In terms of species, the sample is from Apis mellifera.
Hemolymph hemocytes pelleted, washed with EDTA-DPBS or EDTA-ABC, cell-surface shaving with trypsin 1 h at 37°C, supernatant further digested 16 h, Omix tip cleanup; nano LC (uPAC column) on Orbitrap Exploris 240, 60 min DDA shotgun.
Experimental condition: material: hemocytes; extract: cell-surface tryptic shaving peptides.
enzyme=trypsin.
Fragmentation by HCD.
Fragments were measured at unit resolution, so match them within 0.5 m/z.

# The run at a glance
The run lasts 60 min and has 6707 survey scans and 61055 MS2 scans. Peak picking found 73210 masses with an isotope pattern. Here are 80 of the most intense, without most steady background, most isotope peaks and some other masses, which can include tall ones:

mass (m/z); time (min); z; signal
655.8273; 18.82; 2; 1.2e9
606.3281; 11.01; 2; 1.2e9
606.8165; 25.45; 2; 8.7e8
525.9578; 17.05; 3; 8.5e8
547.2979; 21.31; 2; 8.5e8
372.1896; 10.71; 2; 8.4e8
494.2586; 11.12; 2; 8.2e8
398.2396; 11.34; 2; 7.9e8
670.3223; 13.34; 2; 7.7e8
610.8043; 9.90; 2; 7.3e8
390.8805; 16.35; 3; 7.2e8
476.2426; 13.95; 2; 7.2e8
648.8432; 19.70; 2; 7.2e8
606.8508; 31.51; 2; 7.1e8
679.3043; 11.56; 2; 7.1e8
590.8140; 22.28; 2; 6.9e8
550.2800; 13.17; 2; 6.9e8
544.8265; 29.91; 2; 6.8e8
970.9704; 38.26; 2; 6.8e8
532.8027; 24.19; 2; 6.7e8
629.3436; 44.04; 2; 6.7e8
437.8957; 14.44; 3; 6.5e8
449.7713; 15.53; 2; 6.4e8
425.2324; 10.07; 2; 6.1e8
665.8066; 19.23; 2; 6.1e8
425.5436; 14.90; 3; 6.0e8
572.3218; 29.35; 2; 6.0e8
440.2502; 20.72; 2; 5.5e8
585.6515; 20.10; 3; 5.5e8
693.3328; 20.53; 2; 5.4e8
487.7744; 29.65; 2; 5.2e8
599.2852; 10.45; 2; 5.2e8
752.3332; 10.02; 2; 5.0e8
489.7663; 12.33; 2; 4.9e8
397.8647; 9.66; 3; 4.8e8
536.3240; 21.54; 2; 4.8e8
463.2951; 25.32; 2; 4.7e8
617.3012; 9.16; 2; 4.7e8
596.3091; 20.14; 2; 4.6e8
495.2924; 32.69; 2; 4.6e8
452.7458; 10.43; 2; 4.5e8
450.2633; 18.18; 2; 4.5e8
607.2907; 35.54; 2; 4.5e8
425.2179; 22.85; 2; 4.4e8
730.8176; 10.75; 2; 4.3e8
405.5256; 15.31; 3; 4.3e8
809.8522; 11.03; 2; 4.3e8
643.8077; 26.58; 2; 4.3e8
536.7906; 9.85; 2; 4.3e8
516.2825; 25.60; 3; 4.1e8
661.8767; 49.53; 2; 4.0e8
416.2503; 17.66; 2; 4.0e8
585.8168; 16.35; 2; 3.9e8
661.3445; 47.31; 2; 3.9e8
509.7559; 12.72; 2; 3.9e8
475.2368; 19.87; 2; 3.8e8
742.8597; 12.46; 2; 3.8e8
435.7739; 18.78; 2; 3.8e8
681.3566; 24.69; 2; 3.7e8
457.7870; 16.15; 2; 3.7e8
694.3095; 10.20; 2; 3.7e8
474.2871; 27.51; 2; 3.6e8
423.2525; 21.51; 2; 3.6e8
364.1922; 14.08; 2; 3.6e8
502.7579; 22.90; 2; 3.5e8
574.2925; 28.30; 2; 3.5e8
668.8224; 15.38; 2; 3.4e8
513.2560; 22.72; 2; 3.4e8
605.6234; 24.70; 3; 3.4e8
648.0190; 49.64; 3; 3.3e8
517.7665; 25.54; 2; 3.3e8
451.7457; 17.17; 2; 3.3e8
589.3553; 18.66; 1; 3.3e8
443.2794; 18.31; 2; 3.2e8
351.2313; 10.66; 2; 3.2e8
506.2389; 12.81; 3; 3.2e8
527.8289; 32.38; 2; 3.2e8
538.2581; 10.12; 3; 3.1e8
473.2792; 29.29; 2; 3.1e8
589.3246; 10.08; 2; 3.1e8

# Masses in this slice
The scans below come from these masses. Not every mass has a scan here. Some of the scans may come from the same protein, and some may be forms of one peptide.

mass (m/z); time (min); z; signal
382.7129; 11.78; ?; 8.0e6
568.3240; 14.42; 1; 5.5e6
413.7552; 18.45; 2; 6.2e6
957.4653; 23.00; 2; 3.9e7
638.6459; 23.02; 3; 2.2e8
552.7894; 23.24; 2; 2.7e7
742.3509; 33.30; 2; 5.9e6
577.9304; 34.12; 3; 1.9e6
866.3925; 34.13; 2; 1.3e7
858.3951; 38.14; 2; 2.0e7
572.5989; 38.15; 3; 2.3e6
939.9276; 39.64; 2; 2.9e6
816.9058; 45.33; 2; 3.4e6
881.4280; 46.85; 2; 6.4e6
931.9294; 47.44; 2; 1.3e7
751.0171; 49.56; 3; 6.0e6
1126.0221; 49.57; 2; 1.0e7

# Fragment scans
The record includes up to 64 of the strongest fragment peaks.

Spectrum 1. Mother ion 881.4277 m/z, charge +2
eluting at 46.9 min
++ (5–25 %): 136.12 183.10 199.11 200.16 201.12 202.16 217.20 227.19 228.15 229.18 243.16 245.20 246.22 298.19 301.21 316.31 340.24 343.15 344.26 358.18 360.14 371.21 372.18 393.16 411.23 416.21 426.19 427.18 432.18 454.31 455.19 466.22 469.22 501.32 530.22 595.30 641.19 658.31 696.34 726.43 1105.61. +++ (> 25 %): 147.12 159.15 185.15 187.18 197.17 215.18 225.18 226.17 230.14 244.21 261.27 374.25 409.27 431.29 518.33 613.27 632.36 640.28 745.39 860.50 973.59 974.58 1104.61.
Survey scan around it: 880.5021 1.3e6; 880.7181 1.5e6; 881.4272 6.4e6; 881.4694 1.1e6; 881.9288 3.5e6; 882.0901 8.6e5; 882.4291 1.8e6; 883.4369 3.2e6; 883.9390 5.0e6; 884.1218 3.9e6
Proposed sequence: EIDNWMLDLNSGLNK (confident)
From: Hexamerin 70a (Hex70a, A0A8U0WQF3)
Labelled peaks:
147.12 → y1
261.27 → y2
374.25 → y3
431.29 → y4
518.33 → y5
632.36 → y6
745.39 → y7
860.50 → y8
973.59 → y9
1104.61 → y10
243.16 → b2
358.18 → b3
658.31 → b5
501.32 → y5-NH3
225.18 → b2-H2O
340.24 → b3-H2O
454.31 → b4-H2O
640.28 → b5-H2O
215.18 → a2
159.15 → Imm-W
974.58 → y9 isotope

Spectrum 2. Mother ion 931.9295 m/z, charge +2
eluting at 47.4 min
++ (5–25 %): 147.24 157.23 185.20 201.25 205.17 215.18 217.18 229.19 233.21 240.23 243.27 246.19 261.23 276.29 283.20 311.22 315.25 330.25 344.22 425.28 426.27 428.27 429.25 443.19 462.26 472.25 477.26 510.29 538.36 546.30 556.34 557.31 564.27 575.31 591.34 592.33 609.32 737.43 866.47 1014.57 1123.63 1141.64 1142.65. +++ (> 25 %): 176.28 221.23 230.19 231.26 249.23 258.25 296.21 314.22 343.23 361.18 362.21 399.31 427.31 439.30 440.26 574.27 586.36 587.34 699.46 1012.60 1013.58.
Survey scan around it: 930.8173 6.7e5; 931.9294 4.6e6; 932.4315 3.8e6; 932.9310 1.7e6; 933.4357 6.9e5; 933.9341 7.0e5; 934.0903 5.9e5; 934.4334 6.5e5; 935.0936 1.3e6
Proposed sequence: FTMNDLEPSEIFYEK (confident)
From: Hexamerin 70a (Hex70a, A0A8U0WQF3)
Labelled peaks:
147.24 → y1
276.29 → y2
439.30 → y3
586.36 → y4
699.46 → y5
1012.60 → y8
1141.64 → y9
249.23 → b2
609.32 → b5
258.25 → y2-H2O
1123.63 → y9-H2O
231.26 → b2-H2O
477.26 → b4-NH3
591.34 → b5-H2O
592.33 → b5-NH3
221.23 → a2
587.34 → y4 isotope
1013.58 → y8 isotope
1142.65 → y9 isotope

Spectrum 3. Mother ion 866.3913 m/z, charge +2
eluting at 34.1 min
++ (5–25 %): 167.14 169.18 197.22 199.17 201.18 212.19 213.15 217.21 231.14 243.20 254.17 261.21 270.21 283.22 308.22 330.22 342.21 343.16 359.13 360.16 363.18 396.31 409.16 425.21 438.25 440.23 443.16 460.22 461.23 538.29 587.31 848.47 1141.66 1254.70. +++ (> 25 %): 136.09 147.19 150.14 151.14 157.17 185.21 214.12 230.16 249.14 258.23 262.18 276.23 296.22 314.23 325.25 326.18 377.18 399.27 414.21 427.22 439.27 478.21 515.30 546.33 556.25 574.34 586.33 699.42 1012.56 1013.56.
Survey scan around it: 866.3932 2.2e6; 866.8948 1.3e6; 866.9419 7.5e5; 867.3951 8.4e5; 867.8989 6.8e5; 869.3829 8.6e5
Compared with scan 2, this peptide measures about 131.08 Da lighter. The peaks in common include that scan's y1, y2, y3, y4, y5, y8 and y9. Shifted by that mass: that scan's b5 to 478.21 (b4 here).
Proposed sequence: TM[Oxidation]NDLEPSEIFYEK (confident)
From: Hexamerin 70a (Hex70a, A0A8U0WQF3)
Labelled peaks:
147.19 → y1
276.23 → y2
439.27 → y3
586.33 → y4
699.42 → y5
1012.56 → y8
1141.66 → y9
1254.70 → y10
249.14 → b2
363.18 → b3
478.21 → b4
258.23 → y2-H2O
460.22 → b4-H2O
574.34 → b5-NH3
136.09 → Imm-Y
440.23 → y3 isotope
587.31 → y4 isotope
1013.56 → y8 isotope

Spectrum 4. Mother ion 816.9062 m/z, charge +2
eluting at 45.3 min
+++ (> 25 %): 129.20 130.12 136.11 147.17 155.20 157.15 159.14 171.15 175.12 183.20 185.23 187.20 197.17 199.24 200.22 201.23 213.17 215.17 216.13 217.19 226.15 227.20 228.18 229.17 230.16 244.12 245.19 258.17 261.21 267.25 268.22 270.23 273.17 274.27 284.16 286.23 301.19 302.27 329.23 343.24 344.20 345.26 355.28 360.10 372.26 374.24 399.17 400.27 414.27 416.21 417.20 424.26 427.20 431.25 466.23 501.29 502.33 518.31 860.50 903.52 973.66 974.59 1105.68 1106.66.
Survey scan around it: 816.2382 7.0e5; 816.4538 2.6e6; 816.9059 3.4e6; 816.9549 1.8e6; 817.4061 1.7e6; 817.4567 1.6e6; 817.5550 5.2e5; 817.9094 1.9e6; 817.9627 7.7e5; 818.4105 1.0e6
Compared with scan 1, this peptide measures about 129.04 Da lighter. Recurring here: scan 1's y1, y2, y3, y4, y5, y8 and y9. Moved by the same mass: scan 1's b3 to 229.17 (b2 here).
Proposed sequence: IDNWMLDLNSGLNK (confident)
From: Hexamerin 70a (Hex70a, A0A8U0WQF3)
Labelled peaks:
147.17 → y1
261.21 → y2
374.24 → y3
431.25 → y4
518.31 → y5
860.50 → y8
973.66 → y9
229.17 → b2
343.24 → b3
201.23 → a2
159.14 → Imm-W

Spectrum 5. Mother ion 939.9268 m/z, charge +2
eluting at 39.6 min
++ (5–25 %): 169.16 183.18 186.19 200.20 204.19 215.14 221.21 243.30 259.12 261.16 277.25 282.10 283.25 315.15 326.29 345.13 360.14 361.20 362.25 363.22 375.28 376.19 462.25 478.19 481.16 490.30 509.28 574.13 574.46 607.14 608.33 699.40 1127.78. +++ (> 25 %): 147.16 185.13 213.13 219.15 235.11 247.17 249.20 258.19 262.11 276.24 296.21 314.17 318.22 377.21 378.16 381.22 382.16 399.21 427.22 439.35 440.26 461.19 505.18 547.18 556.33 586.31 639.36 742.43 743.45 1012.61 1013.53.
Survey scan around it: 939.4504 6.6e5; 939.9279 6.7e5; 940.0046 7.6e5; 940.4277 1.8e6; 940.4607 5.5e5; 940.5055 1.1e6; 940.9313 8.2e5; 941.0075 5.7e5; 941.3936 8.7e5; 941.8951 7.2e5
Relative to scan 2, the neutral mass is about 15.99 Da heavier. Shared peaks include scan 2's b2, y1, y2, y3, y4, y5 and y8.
Proposed sequence: FTM[Oxidation]NDLEPSEIFYEK (confident)
From: Hexamerin 70a (Hex70a, A0A8U0WQF3)
Labelled peaks:
147.16 → y1
276.24 → y2
439.35 → y3
586.31 → y4
699.40 → y5
1012.61 → y8
742.43 → y12++
249.20 → b2
378.16 → b3-H2O
221.21 → a2
1013.53 → y8 isotope

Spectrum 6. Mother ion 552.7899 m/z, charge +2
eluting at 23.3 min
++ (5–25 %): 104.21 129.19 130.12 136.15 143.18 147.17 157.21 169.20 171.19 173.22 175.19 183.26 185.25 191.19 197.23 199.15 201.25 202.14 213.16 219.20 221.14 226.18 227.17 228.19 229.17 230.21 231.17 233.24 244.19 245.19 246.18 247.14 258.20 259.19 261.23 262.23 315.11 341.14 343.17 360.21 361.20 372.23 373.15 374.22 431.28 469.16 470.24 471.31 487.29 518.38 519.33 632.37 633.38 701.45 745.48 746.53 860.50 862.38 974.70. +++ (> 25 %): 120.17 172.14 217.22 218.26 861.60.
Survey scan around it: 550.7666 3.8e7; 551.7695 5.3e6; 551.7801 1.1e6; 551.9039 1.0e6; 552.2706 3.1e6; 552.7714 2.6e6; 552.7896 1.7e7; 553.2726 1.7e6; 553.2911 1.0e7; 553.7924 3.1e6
Against scan 4, this peptide measures about 528.23 Da lighter. The peaks in common include that scan's y1, y2, y3, y4, y5 and y8.
Proposed sequence: MLDLNSGLNK (confident)
From: Hexamerin 70a (Hex70a, A0A8U0WQF3)
Labelled peaks:
147.17 → y1
261.23 → y2
374.22 → y3
431.28 → y4
518.38 → y5
632.37 → y6
745.48 → y7
860.50 → y8
487.29 → y9++
245.19 → b2
360.21 → b3
129.19 → y1-H2O
244.19 → y2-NH3
217.22 → a2

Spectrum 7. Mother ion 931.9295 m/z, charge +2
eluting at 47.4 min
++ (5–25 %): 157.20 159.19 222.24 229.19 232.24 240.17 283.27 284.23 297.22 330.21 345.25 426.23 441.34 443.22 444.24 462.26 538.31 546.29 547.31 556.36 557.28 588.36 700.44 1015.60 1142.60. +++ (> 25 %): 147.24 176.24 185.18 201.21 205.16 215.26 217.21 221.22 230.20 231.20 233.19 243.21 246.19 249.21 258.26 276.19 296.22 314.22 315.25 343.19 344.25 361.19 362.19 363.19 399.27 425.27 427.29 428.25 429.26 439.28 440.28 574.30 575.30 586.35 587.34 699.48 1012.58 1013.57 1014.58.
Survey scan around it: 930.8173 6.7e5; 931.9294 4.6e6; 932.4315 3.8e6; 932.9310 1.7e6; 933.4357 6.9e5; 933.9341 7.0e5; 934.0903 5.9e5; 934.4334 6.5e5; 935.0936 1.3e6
Same precursor as scan 2 and at about the same time. The peaks in common include that scan's b2, y1, y2, y3, y4, y5 and y8.
Proposed sequence: FTMNDLEPSEIFYEK (confident)
From: Hexamerin 70a (Hex70a, A0A8U0WQF3)
Labelled peaks:
147.24 → y1
276.19 → y2
439.28 → y3
586.35 → y4
699.48 → y5
1012.58 → y8
249.21 → b2
231.20 → b2-H2O
221.22 → a2

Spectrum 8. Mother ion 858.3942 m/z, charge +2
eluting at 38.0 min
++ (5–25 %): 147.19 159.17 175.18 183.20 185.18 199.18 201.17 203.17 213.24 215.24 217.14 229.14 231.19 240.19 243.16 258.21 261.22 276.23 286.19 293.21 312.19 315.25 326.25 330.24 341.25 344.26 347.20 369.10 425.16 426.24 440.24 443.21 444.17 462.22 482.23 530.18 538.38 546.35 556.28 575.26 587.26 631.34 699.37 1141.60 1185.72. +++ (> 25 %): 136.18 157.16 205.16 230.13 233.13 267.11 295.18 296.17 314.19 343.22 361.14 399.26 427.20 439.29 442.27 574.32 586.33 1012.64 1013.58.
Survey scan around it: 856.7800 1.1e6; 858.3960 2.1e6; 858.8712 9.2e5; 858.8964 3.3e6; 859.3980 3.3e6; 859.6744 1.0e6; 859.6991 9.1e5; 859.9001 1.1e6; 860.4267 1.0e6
Compared with scan 3, the neutral mass is about 15.99 Da lighter. Shared peaks include scan 3's y1, y2, y3, y4, y5, y8 and y9. Moved by the same mass: that scan's b2 to 233.13, b3 to 347.20, b4 to 462.22.
Proposed sequence: TMNDLEPSEIFYEK (confident)
From: Hexamerin 70a (Hex70a, A0A8U0WQF3)
Labelled peaks:
147.19 → y1
276.23 → y2
439.29 → y3
586.33 → y4
699.37 → y5
1012.64 → y8
1141.60 → y9
233.13 → b2
347.20 → b3
462.22 → b4
575.26 → b5
258.21 → y2-H2O
215.24 → b2-H2O
330.24 → b3-NH3
205.16 → a2
136.18 → Imm-Y
587.26 → y4 isotope
1013.58 → y8 isotope

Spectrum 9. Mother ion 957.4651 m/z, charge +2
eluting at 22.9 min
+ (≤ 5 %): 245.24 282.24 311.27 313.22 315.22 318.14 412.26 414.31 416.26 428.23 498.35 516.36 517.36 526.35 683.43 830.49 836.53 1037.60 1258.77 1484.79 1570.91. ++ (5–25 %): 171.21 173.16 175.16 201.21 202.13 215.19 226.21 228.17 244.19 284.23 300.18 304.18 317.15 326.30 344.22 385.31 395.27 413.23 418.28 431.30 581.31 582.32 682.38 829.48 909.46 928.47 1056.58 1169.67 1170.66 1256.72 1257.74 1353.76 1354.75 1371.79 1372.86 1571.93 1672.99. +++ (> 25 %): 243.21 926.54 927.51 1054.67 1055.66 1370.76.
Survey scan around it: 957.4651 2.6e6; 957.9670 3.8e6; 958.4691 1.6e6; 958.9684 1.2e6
Proposed sequence: IETSLNSDKPFTYNER (confident)
From: Hexamerin 70a (Hex70a, A0A8U0WQF3)
Labelled peaks:
175.16 → y1
304.18 → y2
418.28 → y3
581.31 → y4
682.38 → y5
829.48 → y6
926.54 → y7
1054.67 → y8
1169.67 → y9
1256.72 → y10
1370.76 → y11
1570.91 → y13
836.53 → y14++
243.21 → b2
344.22 → b3
431.30 → b4
909.46 → y7-NH3
1037.60 → y8-NH3
1353.76 → y11-NH3
226.21 → b2-NH3
326.30 → b3-H2O
413.23 → b4-H2O
526.35 → b5-H2O
215.19 → a2
516.36 → a5
582.32 → y4 isotope
683.43 → y5 isotope
830.49 → y6 isotope
927.51 → y7 isotope
1055.66 → y8 isotope
1170.66 → y9 isotope
1257.74 → y10 isotope
1354.75 → y11-NH3 isotope
1371.79 → y11 isotope

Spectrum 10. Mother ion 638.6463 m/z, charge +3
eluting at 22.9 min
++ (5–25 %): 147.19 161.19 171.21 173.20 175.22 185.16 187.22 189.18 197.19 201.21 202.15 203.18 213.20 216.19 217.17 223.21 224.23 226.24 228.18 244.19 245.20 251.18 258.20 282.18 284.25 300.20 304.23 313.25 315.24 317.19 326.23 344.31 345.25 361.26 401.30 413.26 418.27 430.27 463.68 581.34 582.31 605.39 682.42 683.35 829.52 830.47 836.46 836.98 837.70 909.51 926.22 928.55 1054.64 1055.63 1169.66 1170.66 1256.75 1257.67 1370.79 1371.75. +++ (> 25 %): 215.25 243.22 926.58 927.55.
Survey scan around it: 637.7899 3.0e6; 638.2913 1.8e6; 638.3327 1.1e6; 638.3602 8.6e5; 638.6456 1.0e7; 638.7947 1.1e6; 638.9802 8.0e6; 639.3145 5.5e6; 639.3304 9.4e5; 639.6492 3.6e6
The same neutral mass as scan 9, at another charge and at about the same time. The peaks in common include scan 9's y5, y6, y7, y8, y9, y10, y11 and y14++.
Proposed sequence: IETSLNSDKPFTYNER (confident)
From: Hexamerin 70a (Hex70a, A0A8U0WQF3)
Labelled peaks:
175.22 → y1
304.23 → y2
418.27 → y3
581.34 → y4
682.42 → y5
829.52 → y6
926.58 → y7
1054.64 → y8
1169.66 → y9
1256.75 → y10
1370.79 → y11
836.46 → y14++
243.22 → b2
344.31 → b3
401.30 → y3-NH3
909.51 → y7-NH3
226.24 → b2-NH3
326.23 → b3-H2O
413.26 → b4-H2O
215.25 → a2
582.31 → y4 isotope
683.35 → y5 isotope
927.55 → y7 isotope
1055.63 → y8 isotope
1170.66 → y9 isotope
1257.67 → y10 isotope
1371.75 → y11 isotope

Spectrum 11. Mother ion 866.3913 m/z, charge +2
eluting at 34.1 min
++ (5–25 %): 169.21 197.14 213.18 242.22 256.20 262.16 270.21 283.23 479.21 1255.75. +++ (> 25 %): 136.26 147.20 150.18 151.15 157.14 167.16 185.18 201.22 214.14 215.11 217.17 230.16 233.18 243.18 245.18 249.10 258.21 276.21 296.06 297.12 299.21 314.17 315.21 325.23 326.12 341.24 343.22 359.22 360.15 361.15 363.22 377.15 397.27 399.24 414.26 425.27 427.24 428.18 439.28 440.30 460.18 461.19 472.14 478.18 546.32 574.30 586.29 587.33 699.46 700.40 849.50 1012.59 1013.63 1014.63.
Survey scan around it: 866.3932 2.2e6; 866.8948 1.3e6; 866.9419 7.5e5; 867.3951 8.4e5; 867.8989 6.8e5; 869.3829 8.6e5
Same precursor as scan 3 and at about the same time. Recurring here: that scan's b3, b4, y1, y2, y3, y4, y5 and y8.
Proposed sequence: TM[Oxidation]NDLEPSEIFYEK (confident)
From: Hexamerin 70a (Hex70a, A0A8U0WQF3)
Labelled peaks:
147.20 → y1
276.21 → y2
439.28 → y3
586.29 → y4
699.46 → y5
1012.59 → y8
249.10 → b2
363.22 → b3
478.18 → b4
460.18 → b4-H2O
574.30 → b5-NH3
136.26 → Imm-Y
440.30 → y3 isotope
479.21 → b4 isotope

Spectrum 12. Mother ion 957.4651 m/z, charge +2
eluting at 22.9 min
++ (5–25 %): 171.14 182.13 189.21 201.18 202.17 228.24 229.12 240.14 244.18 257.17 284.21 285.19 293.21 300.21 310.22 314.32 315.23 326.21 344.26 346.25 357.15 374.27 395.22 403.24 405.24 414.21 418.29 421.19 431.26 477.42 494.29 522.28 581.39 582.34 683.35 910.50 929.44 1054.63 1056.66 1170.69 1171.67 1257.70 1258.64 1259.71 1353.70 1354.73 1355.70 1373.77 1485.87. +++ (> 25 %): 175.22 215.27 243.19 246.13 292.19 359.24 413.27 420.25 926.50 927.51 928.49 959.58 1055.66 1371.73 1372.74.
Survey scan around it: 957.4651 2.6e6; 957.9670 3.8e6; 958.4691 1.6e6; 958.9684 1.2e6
The same precursor as scan 9 and at about the same time. Recurring here: that scan's b2, b3, b4, y1, y3, y4, y7 and y8.
Proposed sequence: IETSLNSDKPFTYNER (confident)
From: Hexamerin 70a (Hex70a, A0A8U0WQF3)
Labelled peaks:
175.22 → y1
418.29 → y3
581.39 → y4
926.50 → y7
1054.63 → y8
243.19 → b2
344.26 → b3
431.26 → b4
1353.70 → y11-NH3
326.21 → b3-H2O
413.27 → b4-H2O
215.27 → a2
403.24 → a4

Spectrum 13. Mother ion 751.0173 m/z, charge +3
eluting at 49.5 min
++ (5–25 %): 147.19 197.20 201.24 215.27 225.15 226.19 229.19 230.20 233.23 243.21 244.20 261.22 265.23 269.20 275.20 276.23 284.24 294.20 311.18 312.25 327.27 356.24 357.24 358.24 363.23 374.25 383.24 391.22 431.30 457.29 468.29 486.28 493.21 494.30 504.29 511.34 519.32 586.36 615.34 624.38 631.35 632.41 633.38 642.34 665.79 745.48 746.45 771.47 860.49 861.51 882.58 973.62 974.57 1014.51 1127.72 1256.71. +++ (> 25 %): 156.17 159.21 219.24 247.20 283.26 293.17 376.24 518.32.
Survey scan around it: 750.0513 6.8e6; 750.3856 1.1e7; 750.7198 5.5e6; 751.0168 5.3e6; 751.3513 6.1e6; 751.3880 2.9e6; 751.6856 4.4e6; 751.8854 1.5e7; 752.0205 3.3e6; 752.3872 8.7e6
Relative to scan 1, this peptide measures about 489.19 Da heavier. The peaks in common include scan 1's y2, y3, y4, y5, y6, y7, y8 and y9.
Proposed sequence: YFYEIDNWM[Oxidation]LDLNSGLNK (confident)
From: Hexamerin 70a (Hex70a, A0A8U0WQF3)
Labelled peaks:
147.19 → y1
261.22 → y2
374.25 → y3
431.30 → y4
518.32 → y5
632.41 → y6
745.48 → y7
860.49 → y8
973.62 → y9
311.18 → b2
156.17 → b2++
243.21 → y2-H2O
244.20 → y2-NH3
356.24 → y3-H2O
357.24 → y3-NH3
615.34 → y6-NH3
293.17 → b2-H2O
283.26 → a2
159.21 → Imm-W
861.51 → y8 isotope
974.57 → y9 isotope

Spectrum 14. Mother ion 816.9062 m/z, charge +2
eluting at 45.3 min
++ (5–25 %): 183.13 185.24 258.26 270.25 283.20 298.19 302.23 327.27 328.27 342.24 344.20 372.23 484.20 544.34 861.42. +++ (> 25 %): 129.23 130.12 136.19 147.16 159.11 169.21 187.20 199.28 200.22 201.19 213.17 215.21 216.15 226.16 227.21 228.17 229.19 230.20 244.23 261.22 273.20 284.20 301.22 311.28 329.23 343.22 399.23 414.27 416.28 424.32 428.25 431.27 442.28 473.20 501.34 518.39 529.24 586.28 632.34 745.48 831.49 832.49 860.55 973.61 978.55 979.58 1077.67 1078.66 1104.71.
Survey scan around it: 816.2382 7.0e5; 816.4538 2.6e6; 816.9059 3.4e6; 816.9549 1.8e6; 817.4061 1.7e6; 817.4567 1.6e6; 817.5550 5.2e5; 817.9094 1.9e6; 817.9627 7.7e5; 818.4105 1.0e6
The same precursor as scan 4 and at about the same time. Recurring here: that scan's b2, b3, y1, y2, y4, y5, y8 and y9.
Proposed sequence: IDNWMLDLNSGLNK (confident)
From: Hexamerin 70a (Hex70a, A0A8U0WQF3)
Labelled peaks:
147.16 → y1
261.22 → y2
431.27 → y4
518.39 → y5
632.34 → y6
745.48 → y7
860.55 → y8
973.61 → y9
1104.71 → y10
229.19 → b2
343.22 → b3
529.24 → b4
201.19 → a2
501.34 → a4 or y5-NH3
159.11 → Imm-W
861.42 → y8 isotope

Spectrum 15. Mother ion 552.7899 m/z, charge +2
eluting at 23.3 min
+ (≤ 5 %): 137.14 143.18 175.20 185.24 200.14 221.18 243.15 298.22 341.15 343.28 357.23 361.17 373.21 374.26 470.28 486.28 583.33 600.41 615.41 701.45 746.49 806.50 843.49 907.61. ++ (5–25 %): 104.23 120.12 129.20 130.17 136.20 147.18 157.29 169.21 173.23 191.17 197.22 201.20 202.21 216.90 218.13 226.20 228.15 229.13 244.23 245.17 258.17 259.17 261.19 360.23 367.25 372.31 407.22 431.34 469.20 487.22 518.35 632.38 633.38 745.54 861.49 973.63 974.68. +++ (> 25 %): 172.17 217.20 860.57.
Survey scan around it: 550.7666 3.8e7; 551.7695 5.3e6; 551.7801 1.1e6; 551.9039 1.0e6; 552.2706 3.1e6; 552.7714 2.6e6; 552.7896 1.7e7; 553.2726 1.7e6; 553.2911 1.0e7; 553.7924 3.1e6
The same precursor as scan 6 and at about the same time. Recurring here: that scan's y1, y2, y3, y4, y5, y6, y7 and y8.
Proposed sequence: MLDLNSGLNK (confident)
From: Hexamerin 70a (Hex70a, A0A8U0WQF3)
Labelled peaks:
147.18 → y1
261.19 → y2
374.26 → y3
431.34 → y4
518.35 → y5
632.38 → y6
745.54 → y7
860.57 → y8
973.63 → y9
245.17 → b2
360.23 → b3
129.20 → y1-H2O
243.15 → y2-H2O
244.23 → y2-NH3
357.23 → y3-NH3
615.41 → y6-NH3
843.49 → y8-NH3
217.20 → a2
361.17 → b3 isotope
633.38 → y6 isotope
746.49 → y7 isotope
861.49 → y8 isotope
974.68 → y9 isotope

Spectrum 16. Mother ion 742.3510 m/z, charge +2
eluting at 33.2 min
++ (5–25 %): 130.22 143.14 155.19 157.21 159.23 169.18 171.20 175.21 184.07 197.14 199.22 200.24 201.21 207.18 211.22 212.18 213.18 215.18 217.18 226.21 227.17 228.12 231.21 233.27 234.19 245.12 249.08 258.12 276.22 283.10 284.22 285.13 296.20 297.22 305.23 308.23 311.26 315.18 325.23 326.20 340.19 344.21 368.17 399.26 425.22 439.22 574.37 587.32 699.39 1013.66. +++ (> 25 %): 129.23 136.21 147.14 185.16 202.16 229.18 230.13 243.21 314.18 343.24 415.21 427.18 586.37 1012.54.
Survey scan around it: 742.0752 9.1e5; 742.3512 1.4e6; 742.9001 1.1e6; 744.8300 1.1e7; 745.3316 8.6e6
Against scan 8, this peptide measures about 232.09 Da lighter. Recurring here: scan 8's y1, y2, y3, y4, y5 and y8. Shifted by that mass: scan 8's b4 to 230.13 (b2 here), b5 to 343.24 (b3 here).
Proposed sequence: NDLEPSEIFYEK (confident)
From: Hexamerin 70a (Hex70a, A0A8U0WQF3)
Labelled peaks:
147.14 → y1
276.22 → y2
439.22 → y3
586.37 → y4
699.39 → y5
1012.54 → y8
230.13 → b2
343.24 → b3
212.18 → b2-H2O
213.18 → b2-NH3
325.23 → b3-H2O
326.20 → b3-NH3
202.16 → a2
136.21 → Imm-Y
587.32 → y4 isotope
1013.66 → y8 isotope

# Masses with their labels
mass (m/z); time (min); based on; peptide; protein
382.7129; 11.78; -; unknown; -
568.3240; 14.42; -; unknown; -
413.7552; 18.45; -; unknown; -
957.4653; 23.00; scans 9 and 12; IETSLNSDKPFTYNER; Hex70a
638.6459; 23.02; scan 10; IETSLNSDKPFTYNER; Hex70a
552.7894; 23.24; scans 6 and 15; MLDLNSGLNK; Hex70a
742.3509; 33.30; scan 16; NDLEPSEIFYEK; Hex70a
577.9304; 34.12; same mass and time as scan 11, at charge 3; TM[Oxidation]NDLEPSEIFYEK; Hex70a
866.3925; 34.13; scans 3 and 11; TM[Oxidation]NDLEPSEIFYEK; Hex70a
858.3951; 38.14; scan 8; TMNDLEPSEIFYEK; Hex70a
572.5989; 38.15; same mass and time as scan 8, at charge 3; TMNDLEPSEIFYEK; Hex70a
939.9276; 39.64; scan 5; FTM[Oxidation]NDLEPSEIFYEK; Hex70a
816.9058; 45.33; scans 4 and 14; IDNWMLDLNSGLNK; Hex70a
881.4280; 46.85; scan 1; EIDNWMLDLNSGLNK; Hex70a
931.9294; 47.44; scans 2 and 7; FTMNDLEPSEIFYEK; Hex70a
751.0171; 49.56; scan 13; YFYEIDNWM[Oxidation]LDLNSGLNK; Hex70a
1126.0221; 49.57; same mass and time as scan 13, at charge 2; YFYEIDNWM[Oxidation]LDLNSGLNK; Hex70a

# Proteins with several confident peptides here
- Scans 1, 2, 3, 4, 5, 6, 7, 8, 9, 10, 11, 12, 13, 14, 15 and 16: 8 peptides of Hexamerin 70a (Hex70a, A0A8U0WQF3). These scans cover residues 539-556 and 566-596 of its 684 residues.